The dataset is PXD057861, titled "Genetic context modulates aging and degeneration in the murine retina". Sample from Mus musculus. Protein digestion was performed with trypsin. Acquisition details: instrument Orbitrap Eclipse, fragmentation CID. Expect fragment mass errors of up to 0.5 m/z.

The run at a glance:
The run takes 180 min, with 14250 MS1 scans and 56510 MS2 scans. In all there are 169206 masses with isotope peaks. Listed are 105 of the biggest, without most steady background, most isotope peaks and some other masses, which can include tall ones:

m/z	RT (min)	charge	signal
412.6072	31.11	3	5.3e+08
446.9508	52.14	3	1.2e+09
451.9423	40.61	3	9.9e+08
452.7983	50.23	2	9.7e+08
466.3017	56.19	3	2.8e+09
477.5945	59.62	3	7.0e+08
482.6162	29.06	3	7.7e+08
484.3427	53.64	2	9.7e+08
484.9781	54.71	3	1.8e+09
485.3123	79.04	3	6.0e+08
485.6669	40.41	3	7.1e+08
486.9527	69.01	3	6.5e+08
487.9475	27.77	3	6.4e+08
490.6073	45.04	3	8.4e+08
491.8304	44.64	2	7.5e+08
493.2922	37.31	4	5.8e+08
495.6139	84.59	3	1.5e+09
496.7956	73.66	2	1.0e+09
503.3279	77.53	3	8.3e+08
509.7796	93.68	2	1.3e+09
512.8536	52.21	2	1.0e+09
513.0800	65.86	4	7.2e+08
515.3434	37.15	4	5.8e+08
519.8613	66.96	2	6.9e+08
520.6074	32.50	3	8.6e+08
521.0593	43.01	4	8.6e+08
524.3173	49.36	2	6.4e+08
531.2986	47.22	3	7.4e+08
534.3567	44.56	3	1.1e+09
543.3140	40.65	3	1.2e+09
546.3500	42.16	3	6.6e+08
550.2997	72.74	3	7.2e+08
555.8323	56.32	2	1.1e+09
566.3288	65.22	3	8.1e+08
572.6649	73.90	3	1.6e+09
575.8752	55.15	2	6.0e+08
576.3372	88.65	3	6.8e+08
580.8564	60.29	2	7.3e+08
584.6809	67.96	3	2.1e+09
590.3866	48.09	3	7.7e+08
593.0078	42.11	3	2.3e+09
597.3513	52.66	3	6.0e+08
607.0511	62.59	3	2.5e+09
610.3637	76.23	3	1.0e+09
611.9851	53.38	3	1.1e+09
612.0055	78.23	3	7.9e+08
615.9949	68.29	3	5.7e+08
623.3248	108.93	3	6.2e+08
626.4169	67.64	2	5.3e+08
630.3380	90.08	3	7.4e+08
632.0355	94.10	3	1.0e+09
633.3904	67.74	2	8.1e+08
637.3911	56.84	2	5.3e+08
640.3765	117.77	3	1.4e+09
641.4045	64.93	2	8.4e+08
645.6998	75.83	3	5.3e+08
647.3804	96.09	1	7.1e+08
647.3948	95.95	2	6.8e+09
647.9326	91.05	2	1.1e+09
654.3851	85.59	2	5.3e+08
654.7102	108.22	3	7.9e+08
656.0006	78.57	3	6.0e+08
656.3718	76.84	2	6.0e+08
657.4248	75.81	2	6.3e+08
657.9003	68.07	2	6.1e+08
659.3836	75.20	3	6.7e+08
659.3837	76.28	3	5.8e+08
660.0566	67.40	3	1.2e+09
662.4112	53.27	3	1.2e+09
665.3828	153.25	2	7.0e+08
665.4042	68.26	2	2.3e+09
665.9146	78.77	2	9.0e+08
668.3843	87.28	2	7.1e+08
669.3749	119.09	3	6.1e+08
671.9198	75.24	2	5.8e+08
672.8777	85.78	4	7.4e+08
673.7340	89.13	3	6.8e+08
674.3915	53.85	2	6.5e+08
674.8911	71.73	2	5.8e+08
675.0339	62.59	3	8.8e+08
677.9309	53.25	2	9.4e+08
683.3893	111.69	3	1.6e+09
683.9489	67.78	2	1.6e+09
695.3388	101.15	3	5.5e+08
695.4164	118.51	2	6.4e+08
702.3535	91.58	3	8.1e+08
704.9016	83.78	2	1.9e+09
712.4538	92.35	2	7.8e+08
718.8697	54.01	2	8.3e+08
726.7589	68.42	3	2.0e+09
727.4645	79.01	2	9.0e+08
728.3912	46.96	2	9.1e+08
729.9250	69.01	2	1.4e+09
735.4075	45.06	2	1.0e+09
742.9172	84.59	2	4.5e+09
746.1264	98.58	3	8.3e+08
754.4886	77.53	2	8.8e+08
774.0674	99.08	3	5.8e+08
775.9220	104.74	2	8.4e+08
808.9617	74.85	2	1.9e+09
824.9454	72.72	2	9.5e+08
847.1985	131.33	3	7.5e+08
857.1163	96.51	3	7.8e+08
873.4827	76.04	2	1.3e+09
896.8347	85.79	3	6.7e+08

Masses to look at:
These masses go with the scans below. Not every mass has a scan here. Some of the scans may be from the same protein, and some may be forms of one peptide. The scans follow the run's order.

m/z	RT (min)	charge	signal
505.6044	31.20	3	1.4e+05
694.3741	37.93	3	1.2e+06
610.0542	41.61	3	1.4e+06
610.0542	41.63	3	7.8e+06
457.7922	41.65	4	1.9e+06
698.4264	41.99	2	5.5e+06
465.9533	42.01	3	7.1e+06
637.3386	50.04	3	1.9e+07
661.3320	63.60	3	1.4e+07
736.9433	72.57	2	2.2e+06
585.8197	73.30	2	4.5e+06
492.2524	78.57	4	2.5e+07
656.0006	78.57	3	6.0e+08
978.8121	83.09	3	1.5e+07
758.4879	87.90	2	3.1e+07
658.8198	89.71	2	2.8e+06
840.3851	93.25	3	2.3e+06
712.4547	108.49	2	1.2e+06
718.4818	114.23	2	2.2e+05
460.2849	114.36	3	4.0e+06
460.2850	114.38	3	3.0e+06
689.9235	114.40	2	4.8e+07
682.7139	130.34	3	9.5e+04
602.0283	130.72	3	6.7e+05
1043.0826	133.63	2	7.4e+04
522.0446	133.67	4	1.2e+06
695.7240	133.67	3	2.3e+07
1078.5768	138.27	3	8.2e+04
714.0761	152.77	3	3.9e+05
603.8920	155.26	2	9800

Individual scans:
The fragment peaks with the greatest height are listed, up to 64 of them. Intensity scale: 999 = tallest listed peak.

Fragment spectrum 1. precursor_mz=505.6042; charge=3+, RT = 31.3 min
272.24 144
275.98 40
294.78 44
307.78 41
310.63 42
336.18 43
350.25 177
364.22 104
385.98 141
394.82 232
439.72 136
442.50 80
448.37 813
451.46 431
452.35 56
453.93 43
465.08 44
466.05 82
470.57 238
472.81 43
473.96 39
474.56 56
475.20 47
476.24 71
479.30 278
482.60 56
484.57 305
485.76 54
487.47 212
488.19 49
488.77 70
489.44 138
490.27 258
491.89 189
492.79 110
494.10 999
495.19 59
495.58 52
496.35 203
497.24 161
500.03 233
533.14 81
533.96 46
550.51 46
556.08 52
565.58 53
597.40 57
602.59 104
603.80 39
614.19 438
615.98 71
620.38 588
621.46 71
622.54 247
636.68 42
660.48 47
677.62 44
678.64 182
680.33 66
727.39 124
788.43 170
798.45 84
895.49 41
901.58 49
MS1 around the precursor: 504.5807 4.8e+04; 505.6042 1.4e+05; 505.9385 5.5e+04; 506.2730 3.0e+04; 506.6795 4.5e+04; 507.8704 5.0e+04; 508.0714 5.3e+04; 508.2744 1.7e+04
Putative peptide: [+304.2071]-NGGSPALNNNPR
Confidence: almost certain
Could also be: none
Source protein: Phospholipid phosphatase 3 (Plpp3, Q99JY8)
Fragment ions: 272.24: y2; 614.19: y5; 727.39: y6; 364.22: y6^2; 798.45: y7; 895.49: y8; 491.89: y9^2; 476.24: b2; 533.14: b3; 620.38: b4; 788.43: b6; 394.82: b6^2; 901.58: b7; 451.46: b7^2; 622.54: b10^2; 442.50: b7-H2O^2; 385.98: b6-H2O^2 or y3; 448.37: y8^2 or a2; 621.46: b4 isotope

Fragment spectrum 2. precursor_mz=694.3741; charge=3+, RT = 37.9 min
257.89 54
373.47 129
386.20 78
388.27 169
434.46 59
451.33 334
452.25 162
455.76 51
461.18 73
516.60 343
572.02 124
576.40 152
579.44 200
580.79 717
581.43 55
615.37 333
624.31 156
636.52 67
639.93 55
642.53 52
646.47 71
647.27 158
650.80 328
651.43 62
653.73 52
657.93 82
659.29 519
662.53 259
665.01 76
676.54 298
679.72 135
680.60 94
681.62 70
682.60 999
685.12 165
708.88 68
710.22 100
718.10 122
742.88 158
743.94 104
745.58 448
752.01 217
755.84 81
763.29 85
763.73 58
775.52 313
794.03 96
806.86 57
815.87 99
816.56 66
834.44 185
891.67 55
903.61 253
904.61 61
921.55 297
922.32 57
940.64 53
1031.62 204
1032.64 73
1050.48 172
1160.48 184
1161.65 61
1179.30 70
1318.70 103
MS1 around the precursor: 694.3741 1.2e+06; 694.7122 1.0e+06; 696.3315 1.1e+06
Putative peptide: [+304.2071]-EAAAQQQESATT[-18.0106]QK[+304.2071]
Confidence: more likely than not
Could also be: [+304.2071]-EAAAQQQESAT[-18.0106]TQK[+304.2071] - less likely
Localization is not certain.
Source protein: Rhodopsin (Rho, P15409)
Fragment ions under the best match: 451.33: y1; 579.44: y2; 662.53: y3; 763.29: y4; 834.44: y5; 921.55: y6; 1050.48: y7; 653.73: y9^2; 718.10: y10^2; 576.40: b3; 647.27: b4; 775.52: b5; 388.27: b5^2; 1031.62: b7; 516.60: b7^2; 1160.48: b8; 580.79: b8^2; 624.31: b9^2; 1318.70: b10; 710.22: b11^2; 752.01: b12^2; 708.88: y10-H2O^2; 572.02: b8-H2O^2; 615.37: b9-H2O^2; 650.80: b10-H2O^2; 742.88: b12-H2O^2; 806.86: b13-H2O^2; 903.61: b6 or y6-H2O; 1032.64: b7 isotope

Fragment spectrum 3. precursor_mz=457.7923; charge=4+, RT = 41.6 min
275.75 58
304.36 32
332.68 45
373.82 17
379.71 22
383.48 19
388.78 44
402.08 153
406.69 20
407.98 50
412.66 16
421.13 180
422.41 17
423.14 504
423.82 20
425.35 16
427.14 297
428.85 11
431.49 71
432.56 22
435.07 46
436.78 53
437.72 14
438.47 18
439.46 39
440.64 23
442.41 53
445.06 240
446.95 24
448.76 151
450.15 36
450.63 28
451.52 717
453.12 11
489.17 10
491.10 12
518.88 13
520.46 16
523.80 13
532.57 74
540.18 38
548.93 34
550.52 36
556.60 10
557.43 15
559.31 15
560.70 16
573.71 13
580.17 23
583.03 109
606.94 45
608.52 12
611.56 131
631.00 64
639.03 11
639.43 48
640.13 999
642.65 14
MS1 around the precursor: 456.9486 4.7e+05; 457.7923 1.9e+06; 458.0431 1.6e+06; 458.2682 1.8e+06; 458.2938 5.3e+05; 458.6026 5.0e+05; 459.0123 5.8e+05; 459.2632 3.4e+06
Putative peptide: [+304.2071]-K[+304.2071]SAPATGGVK[+304.2071]
Confidence: almost certain
Could also be: none
Source protein: Histone H3.2 (H3c2, P84228) (or a close relative)
Fragment ions: 451.52: y1; 550.52: y2; 448.76: b3^2; 583.03: b6^2; 611.56: b7^2; 640.13: b8^2

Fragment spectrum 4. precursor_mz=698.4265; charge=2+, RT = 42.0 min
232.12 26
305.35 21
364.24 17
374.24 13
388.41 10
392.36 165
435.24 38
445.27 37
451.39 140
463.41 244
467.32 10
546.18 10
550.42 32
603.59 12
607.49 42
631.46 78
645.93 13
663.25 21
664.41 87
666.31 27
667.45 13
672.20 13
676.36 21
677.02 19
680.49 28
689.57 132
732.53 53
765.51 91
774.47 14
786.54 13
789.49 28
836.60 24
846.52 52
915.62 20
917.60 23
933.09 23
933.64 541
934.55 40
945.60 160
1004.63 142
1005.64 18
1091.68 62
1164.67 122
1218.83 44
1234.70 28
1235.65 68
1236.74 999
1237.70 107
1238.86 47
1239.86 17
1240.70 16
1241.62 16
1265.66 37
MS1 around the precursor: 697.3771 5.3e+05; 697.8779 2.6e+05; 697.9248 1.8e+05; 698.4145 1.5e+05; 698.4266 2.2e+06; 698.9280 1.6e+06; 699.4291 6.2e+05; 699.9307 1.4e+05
Putative peptide: [+304.2071]-SAPATGGVK[+304.2071]
Confidence: almost certain
Could also be: none
Source protein: Histone H3.2 (H3c2, P84228) (or a close relative)
Fragment ions: 451.39: y1; 550.42: y2; 607.49: y3; 664.41: y4; 765.51: y5; 836.60: y6; 933.64: y7; 1004.63: y8; 392.36: b1; 463.41: b2; 631.46: b4; 732.53: b5; 789.49: b6; 846.52: b7; 945.60: b8; 915.62: y7-H2O; 445.27: b2-H2O; 435.24: a2; 917.60: a8; 689.57: precursor-H2O^2; 934.55: y7 isotope; 1005.64: y8 isotope

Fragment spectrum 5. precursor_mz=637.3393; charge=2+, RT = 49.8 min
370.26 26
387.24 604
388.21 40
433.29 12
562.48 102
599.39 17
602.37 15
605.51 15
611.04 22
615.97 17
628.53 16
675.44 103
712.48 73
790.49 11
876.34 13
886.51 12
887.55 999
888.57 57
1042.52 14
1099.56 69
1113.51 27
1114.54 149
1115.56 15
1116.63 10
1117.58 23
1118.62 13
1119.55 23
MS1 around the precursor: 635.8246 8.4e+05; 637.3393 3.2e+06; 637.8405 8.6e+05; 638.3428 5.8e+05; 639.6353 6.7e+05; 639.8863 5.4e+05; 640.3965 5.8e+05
Putative peptide: [+304.2071]-GAELPDPDR
Confidence: almost certain
Could also be: none
Source protein: Cell adhesion molecule 2 (Cadm2, Q8BLQ9)
Fragment ions: 387.24: y3; 712.48: y6; 433.29: b2; 562.48: b3; 675.44: b4; 887.55: b6; 1099.56: b8; 370.26: y3-NH3; 388.21: y3 isotope; 888.57: b6 isotope

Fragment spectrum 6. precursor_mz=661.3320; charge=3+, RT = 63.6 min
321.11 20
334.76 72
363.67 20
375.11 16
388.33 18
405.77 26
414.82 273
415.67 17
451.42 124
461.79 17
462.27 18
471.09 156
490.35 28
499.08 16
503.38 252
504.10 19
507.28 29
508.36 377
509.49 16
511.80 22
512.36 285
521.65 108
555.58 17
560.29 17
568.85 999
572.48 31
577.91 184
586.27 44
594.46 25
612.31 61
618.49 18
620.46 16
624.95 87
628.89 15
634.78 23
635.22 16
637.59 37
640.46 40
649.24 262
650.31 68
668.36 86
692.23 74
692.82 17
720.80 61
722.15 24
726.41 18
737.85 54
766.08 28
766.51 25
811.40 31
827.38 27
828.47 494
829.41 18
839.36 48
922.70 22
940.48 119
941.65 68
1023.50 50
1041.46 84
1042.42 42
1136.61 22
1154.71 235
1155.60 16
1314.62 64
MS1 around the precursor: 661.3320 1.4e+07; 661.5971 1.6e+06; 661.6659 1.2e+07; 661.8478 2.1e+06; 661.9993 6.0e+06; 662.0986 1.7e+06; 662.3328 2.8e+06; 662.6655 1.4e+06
Putative peptide: [+304.2071]-NC[+57.0215]M[+15.9949]LTTLC[+57.0215]C[+57.0215]GK[+304.2071]
Confidence: almost certain
Could also be: none
Source protein: Rhodopsin (Rho, P15409)
Fragment ions: 451.42: y1; 508.36: y2; 668.36: y3; 334.76: y3^2; 828.47: y4; 414.82: y4^2; 572.48: y7^2; 839.36: b4; 940.48: b5; 1041.46: b6; 1154.71: b7; 577.91: b7^2; 1314.62: b8; 737.85: b9^2; 766.51: b10^2; 490.35: y2-H2O; 1023.50: b6-H2O; 512.36: b6-H2O^2; 1136.61: b7-H2O; 568.85: b7-H2O^2; 471.09: b5^2 or y5^2; 521.65: y6^2 or b6^2; 649.24: b8-H2O^2 or b8-NH3^2; 509.49: y2 isotope; 829.41: y4 isotope; 1155.60: b7 isotope

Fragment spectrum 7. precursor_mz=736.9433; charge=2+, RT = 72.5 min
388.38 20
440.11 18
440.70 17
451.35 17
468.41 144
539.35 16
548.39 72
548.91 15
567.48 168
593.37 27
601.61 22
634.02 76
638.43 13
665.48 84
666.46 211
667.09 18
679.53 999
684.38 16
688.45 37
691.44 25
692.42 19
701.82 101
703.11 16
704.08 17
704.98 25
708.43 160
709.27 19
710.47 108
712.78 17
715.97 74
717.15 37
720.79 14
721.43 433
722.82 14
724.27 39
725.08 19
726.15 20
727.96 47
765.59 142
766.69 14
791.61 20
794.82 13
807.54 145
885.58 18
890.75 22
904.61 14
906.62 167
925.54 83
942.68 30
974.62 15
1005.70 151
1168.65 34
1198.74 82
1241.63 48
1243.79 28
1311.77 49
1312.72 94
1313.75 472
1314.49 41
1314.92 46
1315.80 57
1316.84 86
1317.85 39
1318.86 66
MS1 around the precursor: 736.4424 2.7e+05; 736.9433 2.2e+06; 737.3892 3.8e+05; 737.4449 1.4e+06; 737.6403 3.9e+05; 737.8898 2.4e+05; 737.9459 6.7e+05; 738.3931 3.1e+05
Putative peptide: [+304.2071]-YVVVC[+57.0215]K[+304.2071]P
Confidence: almost certain
Could also be: none
Source protein: Rhodopsin (Rho, P15409)
Fragment ions: 548.39: y2; 708.43: y3; 807.54: y4; 906.62: y5; 1005.70: y6; 468.41: b1; 567.48: b2; 666.46: b3; 765.59: b4; 925.54: b5; 679.53: b6^2; 691.44: y3-NH3; 727.96: precursor-H2O^2; 709.27: y3 isotope; 766.69: b4 isotope

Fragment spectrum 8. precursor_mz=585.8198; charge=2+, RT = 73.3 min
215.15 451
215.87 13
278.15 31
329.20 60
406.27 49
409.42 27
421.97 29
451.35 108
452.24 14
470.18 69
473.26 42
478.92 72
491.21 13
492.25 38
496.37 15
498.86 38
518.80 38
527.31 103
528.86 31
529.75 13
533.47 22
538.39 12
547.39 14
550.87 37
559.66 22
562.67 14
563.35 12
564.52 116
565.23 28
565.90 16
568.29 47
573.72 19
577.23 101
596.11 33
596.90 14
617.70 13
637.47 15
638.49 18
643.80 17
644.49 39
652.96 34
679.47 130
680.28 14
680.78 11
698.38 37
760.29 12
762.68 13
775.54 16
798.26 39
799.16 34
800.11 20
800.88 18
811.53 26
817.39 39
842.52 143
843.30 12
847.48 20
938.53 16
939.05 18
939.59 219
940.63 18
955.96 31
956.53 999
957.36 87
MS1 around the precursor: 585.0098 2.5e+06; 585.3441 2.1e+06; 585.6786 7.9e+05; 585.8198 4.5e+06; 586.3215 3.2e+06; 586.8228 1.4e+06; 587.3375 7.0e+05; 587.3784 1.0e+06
Putative peptide: [+304.2071]-SSSIYNPV
Confidence: almost certain
Could also be: none
Source protein: Rhodopsin (Rho, P15409)
Fragment ions: 215.15: y2; 329.20: y3; 492.25: y4; 679.47: b4; 842.52: b5; 956.53: b6; 939.59: b6-NH3; 451.35: a2; 680.28: b4 isotope; 940.63: b6-NH3 isotope; 957.36: b6 isotope

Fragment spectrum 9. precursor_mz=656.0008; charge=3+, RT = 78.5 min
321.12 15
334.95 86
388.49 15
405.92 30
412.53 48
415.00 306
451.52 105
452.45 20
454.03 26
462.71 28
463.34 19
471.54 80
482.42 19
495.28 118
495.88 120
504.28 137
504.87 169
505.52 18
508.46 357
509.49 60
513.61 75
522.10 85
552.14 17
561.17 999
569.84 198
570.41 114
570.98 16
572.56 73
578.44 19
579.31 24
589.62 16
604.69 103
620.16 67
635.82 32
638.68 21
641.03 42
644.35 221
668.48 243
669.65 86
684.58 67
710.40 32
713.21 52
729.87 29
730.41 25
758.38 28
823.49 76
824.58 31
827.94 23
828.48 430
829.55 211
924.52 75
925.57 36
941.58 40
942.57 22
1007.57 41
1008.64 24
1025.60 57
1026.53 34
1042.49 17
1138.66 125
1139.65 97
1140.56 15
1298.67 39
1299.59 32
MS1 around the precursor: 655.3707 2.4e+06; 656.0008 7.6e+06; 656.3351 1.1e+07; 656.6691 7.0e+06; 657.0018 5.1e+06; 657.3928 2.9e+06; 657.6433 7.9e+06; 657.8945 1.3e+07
Relative to scan 6, the neutral mass is about 15.99 Da lighter. Shared peaks include that scan's y1, y2, y3, y3^2, y4, y4^2 and y7^2. Moved by the same mass, divided by the ion's charge: scan 6's b4 to 823.49, b5 to 924.52, b6 to 1025.60, b7 to 1138.66, b7^2 to 569.84.
Putative peptide: [+304.2071]-NC[+57.0215]MLTTLC[+57.0215]C[+57.0215]GK[+304.2071]
Confidence: almost certain
Could also be: none
Source protein: Rhodopsin (Rho, P15409)
Fragment ions: 451.52: y1; 508.46: y2; 668.48: y3; 334.95: y3^2; 828.48: y4; 415.00: y4^2; 941.58: y5; 471.54: y5^2; 522.10: y6^2; 572.56: y7^2; 579.31: b2; 710.40: b3; 823.49: b4; 924.52: b5; 1025.60: b6; 1138.66: b7; 569.84: b7^2; 1298.67: b8; 729.87: b9^2; 758.38: b10^2; 1007.57: b6-H2O; 504.28: b6-H2O^2; 561.17: b7-H2O^2; 641.03: b8-H2O^2; 452.45: y1 isotope; 509.49: y2 isotope; 669.65: y3 isotope; 824.58: b4 isotope; 829.55: y4 isotope; 925.57: b5 isotope; 942.57: y5 isotope; 1008.64: b6-H2O isotope; 1026.53: b6 isotope; 1139.65: b7 isotope; 1299.59: b8 isotope

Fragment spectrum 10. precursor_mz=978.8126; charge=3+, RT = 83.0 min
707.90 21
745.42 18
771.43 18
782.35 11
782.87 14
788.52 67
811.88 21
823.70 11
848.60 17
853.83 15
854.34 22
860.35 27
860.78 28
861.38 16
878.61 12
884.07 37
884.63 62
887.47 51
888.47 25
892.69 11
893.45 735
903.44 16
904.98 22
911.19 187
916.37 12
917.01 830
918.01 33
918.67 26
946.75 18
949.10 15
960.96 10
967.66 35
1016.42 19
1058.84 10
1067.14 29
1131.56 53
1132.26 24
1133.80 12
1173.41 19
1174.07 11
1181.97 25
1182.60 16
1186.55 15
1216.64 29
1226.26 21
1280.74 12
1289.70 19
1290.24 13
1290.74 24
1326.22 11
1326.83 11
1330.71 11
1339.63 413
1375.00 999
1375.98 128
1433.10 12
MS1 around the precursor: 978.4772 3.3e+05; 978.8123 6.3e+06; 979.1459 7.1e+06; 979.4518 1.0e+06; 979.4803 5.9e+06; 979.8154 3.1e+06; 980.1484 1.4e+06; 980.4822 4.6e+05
Putative peptide: [+304.2071]-NPLGDDDAS[+79.9663]ATASK[+304.2071]TETSQVAPA
Confidence: less likely
Could also be: [+304.2071]-NPLGDDDASATAS[+79.9663]K[+304.2071]TETSQVAPA - less likely; [+304.2071]-NPLGDDDASAT[+79.9663]ASK[+304.2071]TETSQVAPA - less likely
Localization is not certain.
Source protein: Rhodopsin (Rho, P15409), if the peptide is right
Fragment ions under the best match: 917.01: y15^2; 1067.14: b15^2; 1131.56: b16^2; 1181.97: b17^2; 1339.63: b20^2; 1375.00: b21^2; 707.90: b12-H3PO4^2; 967.66: b14-H3PO4^2; 1216.64: b18-H2O^2

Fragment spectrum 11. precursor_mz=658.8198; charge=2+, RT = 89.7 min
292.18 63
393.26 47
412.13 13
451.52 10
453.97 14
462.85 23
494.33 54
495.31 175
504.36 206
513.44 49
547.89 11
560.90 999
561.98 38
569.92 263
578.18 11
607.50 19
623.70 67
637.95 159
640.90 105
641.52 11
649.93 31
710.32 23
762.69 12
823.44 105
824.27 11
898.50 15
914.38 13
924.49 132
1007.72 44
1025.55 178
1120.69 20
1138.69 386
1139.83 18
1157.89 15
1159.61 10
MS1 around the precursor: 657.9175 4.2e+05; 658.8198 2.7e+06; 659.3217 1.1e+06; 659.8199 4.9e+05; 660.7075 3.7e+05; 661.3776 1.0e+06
Compared with scan 9, this peptide measures about 649.36 Da lighter. Shared peaks include that scan's b3, b4, b5, b6 and b7. Moved by the same mass: scan 9's y5 to 292.18 (y2 here).
Putative peptide: [+304.2071]-NC[+57.0215]MLTTLC[+57.0215]
Confidence: almost certain
Could also be: none
Source protein: Rhodopsin (Rho, P15409)
Fragment ions: 292.18: y2; 393.26: y3; 494.33: y4; 710.32: b3; 823.44: b4; 924.49: b5; 1025.55: b6; 1138.69: b7; 1007.72: b6-H2O; 1120.69: b7-H2O; 649.93: precursor-H2O^2; 824.27: b4 isotope; 1139.83: b7 isotope

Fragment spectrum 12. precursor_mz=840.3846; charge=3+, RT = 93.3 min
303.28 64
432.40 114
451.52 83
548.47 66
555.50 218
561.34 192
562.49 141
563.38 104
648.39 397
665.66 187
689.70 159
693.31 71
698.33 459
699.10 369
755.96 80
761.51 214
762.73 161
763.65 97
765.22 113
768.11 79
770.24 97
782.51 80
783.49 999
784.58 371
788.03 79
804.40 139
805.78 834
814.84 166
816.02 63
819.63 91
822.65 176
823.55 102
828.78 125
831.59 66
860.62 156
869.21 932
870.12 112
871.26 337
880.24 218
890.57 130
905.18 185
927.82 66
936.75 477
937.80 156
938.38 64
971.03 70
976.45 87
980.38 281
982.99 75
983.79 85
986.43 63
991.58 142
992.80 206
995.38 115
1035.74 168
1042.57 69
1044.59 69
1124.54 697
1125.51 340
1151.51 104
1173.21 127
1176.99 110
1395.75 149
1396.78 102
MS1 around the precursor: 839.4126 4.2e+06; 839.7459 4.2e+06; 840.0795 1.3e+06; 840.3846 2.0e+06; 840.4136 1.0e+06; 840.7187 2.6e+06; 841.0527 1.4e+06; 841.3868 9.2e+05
Putative peptide: [+304.2071]-SYPMPDEPFC[+57.0215]TELSEEQR
Confidence: almost certain
Could also be: none
Source protein: Cytochrome c oxidase subunit 4 isoform 2, mitochondrial (Cox4i2, Q91W29)
Fragment ions: 303.28: y2; 432.40: y3; 561.34: y4; 648.39: y5; 761.51: y6; 890.57: y7; 991.58: y8; 1151.51: y9; 1395.75: y11; 698.33: y11^2; 869.21: y14^2; 982.99: y16^2; 555.50: b2; 783.49: b4; 995.38: b6; 1124.54: b7; 765.22: b10^2; 880.24: b12^2; 936.75: b13^2; 980.38: b14^2; 1044.59: b15^2; 1173.21: b17^2; 755.96: b10-H2O^2; 871.26: b12-H2O^2; 971.03: b14-H2O^2; 1035.74: b15-H2O^2; 784.58: b4 isotope; 1125.51: b7 isotope; 1396.78: y11 isotope

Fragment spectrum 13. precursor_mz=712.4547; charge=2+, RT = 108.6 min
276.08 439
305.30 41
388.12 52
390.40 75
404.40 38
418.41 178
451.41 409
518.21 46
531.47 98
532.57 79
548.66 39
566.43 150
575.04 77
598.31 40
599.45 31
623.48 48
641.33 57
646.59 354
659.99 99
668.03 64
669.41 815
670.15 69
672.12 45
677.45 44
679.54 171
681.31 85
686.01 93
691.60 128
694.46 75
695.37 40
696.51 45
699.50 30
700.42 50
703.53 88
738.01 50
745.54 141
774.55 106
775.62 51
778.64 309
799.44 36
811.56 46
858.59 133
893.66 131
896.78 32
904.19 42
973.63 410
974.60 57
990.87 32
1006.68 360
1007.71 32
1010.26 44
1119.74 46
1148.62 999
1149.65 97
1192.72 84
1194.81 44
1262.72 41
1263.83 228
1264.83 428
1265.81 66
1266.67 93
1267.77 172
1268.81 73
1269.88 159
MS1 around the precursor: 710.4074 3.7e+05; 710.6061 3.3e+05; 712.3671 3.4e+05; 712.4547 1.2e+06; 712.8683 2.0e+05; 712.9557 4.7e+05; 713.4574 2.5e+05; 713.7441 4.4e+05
Putative peptide: [+304.2071]-ILDVLDK[+304.2071]
Confidence: almost certain
Could also be: none
Source protein: 14-3-3 protein epsilon (Ywhae, P62259) (or a close relative)
Fragment ions: 451.41: y1; 566.43: y2; 679.54: y3; 778.64: y4; 893.66: y5; 1006.68: y6; 418.41: b1; 531.47: b2; 646.59: b3; 745.54: b4; 858.59: b5; 973.63: b6; 390.40: a1; 703.53: precursor-H2O^2; 974.60: b6 isotope; 1007.71: y6 isotope

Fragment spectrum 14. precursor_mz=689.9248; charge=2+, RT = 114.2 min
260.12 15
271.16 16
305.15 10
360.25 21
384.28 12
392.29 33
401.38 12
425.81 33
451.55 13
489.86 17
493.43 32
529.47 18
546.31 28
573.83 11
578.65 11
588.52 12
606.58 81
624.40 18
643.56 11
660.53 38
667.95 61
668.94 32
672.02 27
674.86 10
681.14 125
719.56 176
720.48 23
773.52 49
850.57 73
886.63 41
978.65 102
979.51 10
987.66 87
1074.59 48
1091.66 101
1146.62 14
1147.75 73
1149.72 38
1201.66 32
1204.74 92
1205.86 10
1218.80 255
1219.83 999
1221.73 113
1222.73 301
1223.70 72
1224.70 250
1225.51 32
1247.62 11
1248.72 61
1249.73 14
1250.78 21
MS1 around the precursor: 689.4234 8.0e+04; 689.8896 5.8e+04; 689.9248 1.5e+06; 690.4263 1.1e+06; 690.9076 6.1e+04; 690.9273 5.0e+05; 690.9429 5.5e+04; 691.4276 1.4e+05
Putative peptide: [+304.2071]-STLIMQLLR
Confidence: almost certain
Could also be: none
Source protein: 14-3-3 protein epsilon (Ywhae, P62259) (or a close relative)
Fragment ions: 401.38: y3; 660.53: y5; 773.52: y6; 886.63: y7; 987.66: y8; 392.29: b1; 493.43: b2; 606.58: b3; 719.56: b4; 850.57: b5; 978.65: b6; 1091.66: b7; 1204.74: b8; 1074.59: b7-NH3; 681.14: precursor-H2O^2; 720.48: b4 isotope; 979.51: b6 isotope; 1205.86: b8 isotope

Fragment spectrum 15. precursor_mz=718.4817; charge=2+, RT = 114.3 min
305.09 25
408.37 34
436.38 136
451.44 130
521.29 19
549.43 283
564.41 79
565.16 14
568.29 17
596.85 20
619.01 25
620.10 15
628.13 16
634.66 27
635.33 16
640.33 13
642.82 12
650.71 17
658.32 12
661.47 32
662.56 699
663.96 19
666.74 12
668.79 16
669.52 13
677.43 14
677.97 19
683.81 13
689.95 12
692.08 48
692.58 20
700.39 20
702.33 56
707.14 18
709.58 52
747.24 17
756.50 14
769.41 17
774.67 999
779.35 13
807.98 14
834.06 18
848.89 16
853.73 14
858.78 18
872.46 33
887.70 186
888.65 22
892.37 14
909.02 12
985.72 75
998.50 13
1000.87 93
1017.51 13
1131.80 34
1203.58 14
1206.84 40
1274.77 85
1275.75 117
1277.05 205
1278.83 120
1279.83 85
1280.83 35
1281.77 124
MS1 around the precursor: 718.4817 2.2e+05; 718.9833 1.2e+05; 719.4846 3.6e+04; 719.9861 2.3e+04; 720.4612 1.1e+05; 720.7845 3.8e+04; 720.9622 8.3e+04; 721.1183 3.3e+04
Putative peptide: [+304.2071]-MIIPILK[+304.2071]
Confidence: about even
Could also be: [+304.2071]-MLLPLIK[+304.2071] - about even
Leucine and isoleucine cannot be told apart here.
Source protein: Cytoplasmic dynein 2 heavy chain 1 (Dync2h1, Q45VK7) (or a close relative)
Fragment ions under the best match: 451.44: y1; 564.41: y2; 774.67: y4; 887.70: y5; 1000.87: y6; 436.38: b1; 549.43: b2; 662.56: b3; 985.72: b6; 408.37: a1; 634.66: a3; 709.58: precursor-H2O^2; 888.65: y5 isotope

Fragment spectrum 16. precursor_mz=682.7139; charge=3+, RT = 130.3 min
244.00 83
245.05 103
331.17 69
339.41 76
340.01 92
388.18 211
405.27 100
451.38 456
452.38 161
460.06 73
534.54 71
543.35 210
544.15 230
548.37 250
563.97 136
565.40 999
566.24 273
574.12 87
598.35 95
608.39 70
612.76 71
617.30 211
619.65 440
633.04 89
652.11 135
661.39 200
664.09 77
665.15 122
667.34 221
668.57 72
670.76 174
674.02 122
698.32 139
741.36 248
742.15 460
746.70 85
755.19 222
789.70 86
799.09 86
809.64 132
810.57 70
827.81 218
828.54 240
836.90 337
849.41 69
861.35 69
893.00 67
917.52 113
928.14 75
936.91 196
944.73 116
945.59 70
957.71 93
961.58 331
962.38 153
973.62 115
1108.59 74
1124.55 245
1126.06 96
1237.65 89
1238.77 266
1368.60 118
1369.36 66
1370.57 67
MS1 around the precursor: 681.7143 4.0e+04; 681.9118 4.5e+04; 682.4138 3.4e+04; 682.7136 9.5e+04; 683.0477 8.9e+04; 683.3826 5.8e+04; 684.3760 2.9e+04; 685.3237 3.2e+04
Putative peptide: SSSIYNPVIYIMLNK[+304.2071]
Confidence: almost certain
Could also be: none
Source protein: Rhodopsin (Rho, P15409)
Fragment ions: 451.38: y1; 565.40: y2; 340.01: y3^2; 809.64: y4; 405.27: y4^2; 543.35: y6^2; 698.32: y9^2; 755.19: y10^2; 836.90: y11^2; 893.00: y12^2; 936.91: y13^2; 961.58: b9; 1124.55: b10; 1237.65: b11; 619.65: b11^2; 1368.60: b12; 741.36: b13^2; 548.37: y2-NH3; 661.39: y3-NH3; 789.70: b14-H2O^2; 452.38: y1 isotope; 566.24: y2 isotope; 810.57: y4 isotope

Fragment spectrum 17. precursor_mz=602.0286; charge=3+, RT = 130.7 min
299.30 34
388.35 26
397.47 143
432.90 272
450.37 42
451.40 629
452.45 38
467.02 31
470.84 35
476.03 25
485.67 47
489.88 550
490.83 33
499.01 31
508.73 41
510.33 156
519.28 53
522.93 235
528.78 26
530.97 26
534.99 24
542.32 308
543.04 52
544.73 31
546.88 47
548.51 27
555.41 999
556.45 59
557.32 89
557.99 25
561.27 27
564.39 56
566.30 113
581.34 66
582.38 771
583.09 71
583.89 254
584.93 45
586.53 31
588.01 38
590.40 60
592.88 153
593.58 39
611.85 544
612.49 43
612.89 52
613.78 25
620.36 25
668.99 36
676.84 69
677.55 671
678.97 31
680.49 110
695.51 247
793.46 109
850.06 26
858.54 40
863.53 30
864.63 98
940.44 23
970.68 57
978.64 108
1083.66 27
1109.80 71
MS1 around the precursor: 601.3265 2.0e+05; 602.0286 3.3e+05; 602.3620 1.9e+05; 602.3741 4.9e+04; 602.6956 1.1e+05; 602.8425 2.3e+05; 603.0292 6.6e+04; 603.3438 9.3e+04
Putative peptide: [+304.2071]-YLVLANMLMK[+304.2071]
Confidence: almost certain
Could also be: none
Source protein: COP9 signalosome complex subunit 2 (Cops2, P61202)
Fragment ions: 451.40: y1; 582.38: y2; 695.51: y3; 470.84: y5^2; 581.34: b2; 680.49: b3; 793.46: b4; 397.47: b4^2; 864.63: b5; 432.90: b5^2; 978.64: b6; 489.88: b6^2; 1109.80: b7; 555.41: b7^2; 611.85: b8^2; 677.55: b9^2; 452.45: y1 isotope

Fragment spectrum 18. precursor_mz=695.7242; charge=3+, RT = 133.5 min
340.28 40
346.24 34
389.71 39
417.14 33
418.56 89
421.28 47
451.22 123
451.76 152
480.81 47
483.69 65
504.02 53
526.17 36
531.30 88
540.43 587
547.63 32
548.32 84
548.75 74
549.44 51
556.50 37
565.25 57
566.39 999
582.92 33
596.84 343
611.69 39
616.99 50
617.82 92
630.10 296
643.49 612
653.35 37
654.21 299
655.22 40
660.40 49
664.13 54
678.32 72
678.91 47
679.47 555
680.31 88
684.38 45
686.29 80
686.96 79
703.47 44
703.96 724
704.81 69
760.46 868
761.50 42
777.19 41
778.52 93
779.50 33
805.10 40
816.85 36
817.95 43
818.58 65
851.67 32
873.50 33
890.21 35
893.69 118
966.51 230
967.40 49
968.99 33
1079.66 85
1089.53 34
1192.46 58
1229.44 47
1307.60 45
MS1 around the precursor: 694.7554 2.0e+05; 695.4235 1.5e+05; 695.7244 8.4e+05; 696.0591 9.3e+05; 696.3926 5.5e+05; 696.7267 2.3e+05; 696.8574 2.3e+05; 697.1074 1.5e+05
Relative to scan 13, the neutral mass is about 661.26 Da heavier. Shared peaks include scan 13's b1, y1, y2, y3, y4 and y5. Moved by the same mass: scan 13's b3 to 1307.60 (b8 here).
Putative peptide: [+304.2071]-LIC[+57.0215]C[+57.0215]DILDVLDK[+304.2071]
Confidence: almost certain
Could also be: none
Source protein: 14-3-3 protein epsilon (Ywhae, P62259)
Fragment ions: 451.22: y1; 566.39: y2; 679.47: y3; 778.52: y4; 893.69: y5; 504.02: y6^2; 617.82: y8^2; 418.56: b1; 851.67: b4; 966.51: b5; 1079.66: b6; 540.43: b6^2; 596.84: b7^2; 1307.60: b8; 654.21: b8^2; 703.96: b9^2; 760.46: b10^2; 817.95: b11^2; 548.32: y2-H2O; 531.30: b2 or b6-H2O^2; 680.31: y3 isotope; 779.50: y4 isotope; 967.40: b5 isotope

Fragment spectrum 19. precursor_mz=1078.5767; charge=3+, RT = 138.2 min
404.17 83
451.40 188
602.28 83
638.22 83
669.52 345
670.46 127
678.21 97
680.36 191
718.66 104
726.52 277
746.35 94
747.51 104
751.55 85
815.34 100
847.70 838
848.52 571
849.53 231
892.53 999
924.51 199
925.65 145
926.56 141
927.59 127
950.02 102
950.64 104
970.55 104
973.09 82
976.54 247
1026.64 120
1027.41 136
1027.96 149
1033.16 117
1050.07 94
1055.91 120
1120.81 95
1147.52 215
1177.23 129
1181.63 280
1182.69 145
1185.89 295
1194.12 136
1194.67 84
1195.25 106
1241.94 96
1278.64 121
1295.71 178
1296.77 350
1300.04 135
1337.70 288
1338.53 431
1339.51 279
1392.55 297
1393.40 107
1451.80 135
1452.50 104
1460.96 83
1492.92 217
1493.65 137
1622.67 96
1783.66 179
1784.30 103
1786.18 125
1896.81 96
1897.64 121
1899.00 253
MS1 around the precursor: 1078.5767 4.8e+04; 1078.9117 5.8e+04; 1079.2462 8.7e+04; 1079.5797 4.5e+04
Putative peptide: [+304.2071]-VFEPFTGVNPVQYNPYTEPLWK[+304.2071]
Confidence: almost certain
Could also be: none
Source protein: Cytoplasmic dynein 2 heavy chain 1 (Dync2h1, Q45VK7)
Fragment ions: 451.40: y1; 847.70: y4; 976.54: y5; 1337.70: y8; 669.52: y8^2; 1451.80: y9; 726.52: y9^2; 1027.41: y14^2; 404.17: b1; 680.36: b3; 924.51: b5; 1181.63: b8; 1295.71: b9; 746.35: b11^2; 1194.12: b18^2; 1278.64: b9-NH3; 848.52: y4 isotope; 925.65: b5 isotope; 1182.69: b8 isotope

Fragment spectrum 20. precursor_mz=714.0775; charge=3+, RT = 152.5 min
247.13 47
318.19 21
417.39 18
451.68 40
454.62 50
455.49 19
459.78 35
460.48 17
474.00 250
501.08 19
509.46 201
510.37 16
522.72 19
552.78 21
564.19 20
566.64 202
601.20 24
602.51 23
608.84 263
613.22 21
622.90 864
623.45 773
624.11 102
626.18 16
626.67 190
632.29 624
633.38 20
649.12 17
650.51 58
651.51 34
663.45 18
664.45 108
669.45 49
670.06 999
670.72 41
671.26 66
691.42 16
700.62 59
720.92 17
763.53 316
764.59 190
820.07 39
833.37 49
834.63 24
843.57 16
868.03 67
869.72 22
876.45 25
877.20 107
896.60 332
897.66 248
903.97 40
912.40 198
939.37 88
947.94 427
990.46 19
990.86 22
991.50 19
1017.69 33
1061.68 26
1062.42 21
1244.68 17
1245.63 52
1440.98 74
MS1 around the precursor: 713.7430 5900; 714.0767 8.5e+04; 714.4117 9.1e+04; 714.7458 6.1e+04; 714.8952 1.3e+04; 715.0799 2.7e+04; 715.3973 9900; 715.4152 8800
Putative peptide: [+304.2071]-SVINDIANLPVPTIAAID
Confidence: highly likely
Could also be: none
Source protein: Methylglutaconyl-CoA hydratase, mitochondrial (Auh, Q9JLZ3)
Fragment ions: 247.13: y2; 318.19: y3; 896.60: y9; 474.00: b6^2; 1017.69: b7; 509.46: b7^2; 566.64: b8^2; 622.90: b9^2; 1440.98: b11; 820.07: b13^2; 912.40: b15^2; 947.94: b16^2

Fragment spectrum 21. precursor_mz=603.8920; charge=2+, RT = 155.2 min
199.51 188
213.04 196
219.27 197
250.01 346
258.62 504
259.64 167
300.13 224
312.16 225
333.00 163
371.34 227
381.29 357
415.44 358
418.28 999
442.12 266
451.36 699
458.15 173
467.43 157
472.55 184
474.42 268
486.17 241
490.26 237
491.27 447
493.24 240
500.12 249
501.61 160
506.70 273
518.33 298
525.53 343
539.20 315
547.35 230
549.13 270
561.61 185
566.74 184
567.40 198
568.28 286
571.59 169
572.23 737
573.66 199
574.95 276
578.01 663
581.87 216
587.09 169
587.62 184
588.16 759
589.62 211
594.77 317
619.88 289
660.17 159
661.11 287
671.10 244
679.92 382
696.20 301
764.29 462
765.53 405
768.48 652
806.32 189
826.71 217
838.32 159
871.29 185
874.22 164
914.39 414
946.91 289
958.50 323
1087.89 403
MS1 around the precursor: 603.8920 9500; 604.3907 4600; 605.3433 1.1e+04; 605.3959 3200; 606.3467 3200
Putative peptide: not identified

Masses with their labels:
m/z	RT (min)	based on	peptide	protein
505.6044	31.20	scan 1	[+304.2071]-NGGSPALNNNPR	Plpp3
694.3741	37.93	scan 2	[+304.2071]-EAAAQQQESATT[-18.0106]QK[+304.2071] (site uncertain)	Rho
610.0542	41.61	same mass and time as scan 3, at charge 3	[+304.2071]-K[+304.2071]SAPATGGVK[+304.2071]	H3c2 (or a close relative)
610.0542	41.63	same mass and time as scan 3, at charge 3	[+304.2071]-K[+304.2071]SAPATGGVK[+304.2071]	H3c2 (or a close relative)
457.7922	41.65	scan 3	[+304.2071]-K[+304.2071]SAPATGGVK[+304.2071]	H3c2 (or a close relative)
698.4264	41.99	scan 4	[+304.2071]-SAPATGGVK[+304.2071]	H3c2 (or a close relative)
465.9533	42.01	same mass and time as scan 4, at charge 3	[+304.2071]-SAPATGGVK[+304.2071]	H3c2 (or a close relative)
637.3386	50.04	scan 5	[+304.2071]-GAELPDPDR	Cadm2
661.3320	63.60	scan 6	[+304.2071]-NC[+57.0215]M[+15.9949]LTTLC[+57.0215]C[+57.0215]GK[+304.2071]	Rho
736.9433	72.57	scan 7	[+304.2071]-YVVVC[+57.0215]K[+304.2071]P	Rho
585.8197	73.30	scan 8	[+304.2071]-SSSIYNPV	Rho
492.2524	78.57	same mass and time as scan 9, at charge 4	[+304.2071]-NC[+57.0215]MLTTLC[+57.0215]C[+57.0215]GK[+304.2071]	Rho
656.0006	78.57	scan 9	[+304.2071]-NC[+57.0215]MLTTLC[+57.0215]C[+57.0215]GK[+304.2071]	Rho
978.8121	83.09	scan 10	[+304.2071]-NPLGDDDAS[+79.9663]ATASK[+304.2071]TETSQVAPA (only a guess)	Rho, if the peptide is right
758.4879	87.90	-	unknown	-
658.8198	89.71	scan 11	[+304.2071]-NC[+57.0215]MLTTLC[+57.0215]	Rho
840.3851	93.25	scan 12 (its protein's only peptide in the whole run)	[+304.2071]-SYPMPDEPFC[+57.0215]TELSEEQR	Cox4i2 (rests on one peptide)
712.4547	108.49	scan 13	[+304.2071]-ILDVLDK[+304.2071]	Ywhae (or a close relative)
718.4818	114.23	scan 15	[+304.2071]-MIIPILK[+304.2071] (I or L uncertain)	Dync2h1 (or a close relative)
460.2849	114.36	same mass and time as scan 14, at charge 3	[+304.2071]-STLIMQLLR	Ywhae (or a close relative)
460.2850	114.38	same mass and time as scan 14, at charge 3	[+304.2071]-STLIMQLLR	Ywhae (or a close relative)
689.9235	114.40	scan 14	[+304.2071]-STLIMQLLR	Ywhae (or a close relative)
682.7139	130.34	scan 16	SSSIYNPVIYIMLNK[+304.2071]	Rho
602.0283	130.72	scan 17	[+304.2071]-YLVLANMLMK[+304.2071]	Cops2
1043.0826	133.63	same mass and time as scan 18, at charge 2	[+304.2071]-LIC[+57.0215]C[+57.0215]DILDVLDK[+304.2071]	Ywhae
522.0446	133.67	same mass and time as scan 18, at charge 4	[+304.2071]-LIC[+57.0215]C[+57.0215]DILDVLDK[+304.2071]	Ywhae
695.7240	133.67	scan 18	[+304.2071]-LIC[+57.0215]C[+57.0215]DILDVLDK[+304.2071]	Ywhae
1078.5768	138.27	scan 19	[+304.2071]-VFEPFTGVNPVQYNPYTEPLWK[+304.2071]	Dync2h1
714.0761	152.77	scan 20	[+304.2071]-SVINDIANLPVPTIAAID	Auh
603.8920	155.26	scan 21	unknown	-

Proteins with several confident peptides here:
- Scans 2, 6, 7, 8, 9, 11 and 16: 6 peptides of Rhodopsin (Rho, P15409). These scans cover residues 136-142, 232-245, 297-311 and 315-325 of its 348 residues. Scan 10 may belong here too.
- Scans 3 and 4: 2 peptides of Histone H3.2 (H3c2, P84228). These scans cover residues 28-37 of its 136 residues. Each could also come from a close relative.
- Scans 13, 14 and 18: 3 peptides of 14-3-3 protein epsilon (Ywhae, P62259). These scans cover residues 95-106 and 217-225 of its 255 residues. 2 of the peptides could also come from a close relative.
- Scans 15 and 19: 2 peptides of Cytoplasmic dynein 2 heavy chain 1 (Dync2h1, Q45VK7). These scans cover residues 361-382 and 1192-1198 of its 4306 residues. 1 of the peptides could also come from a close relative.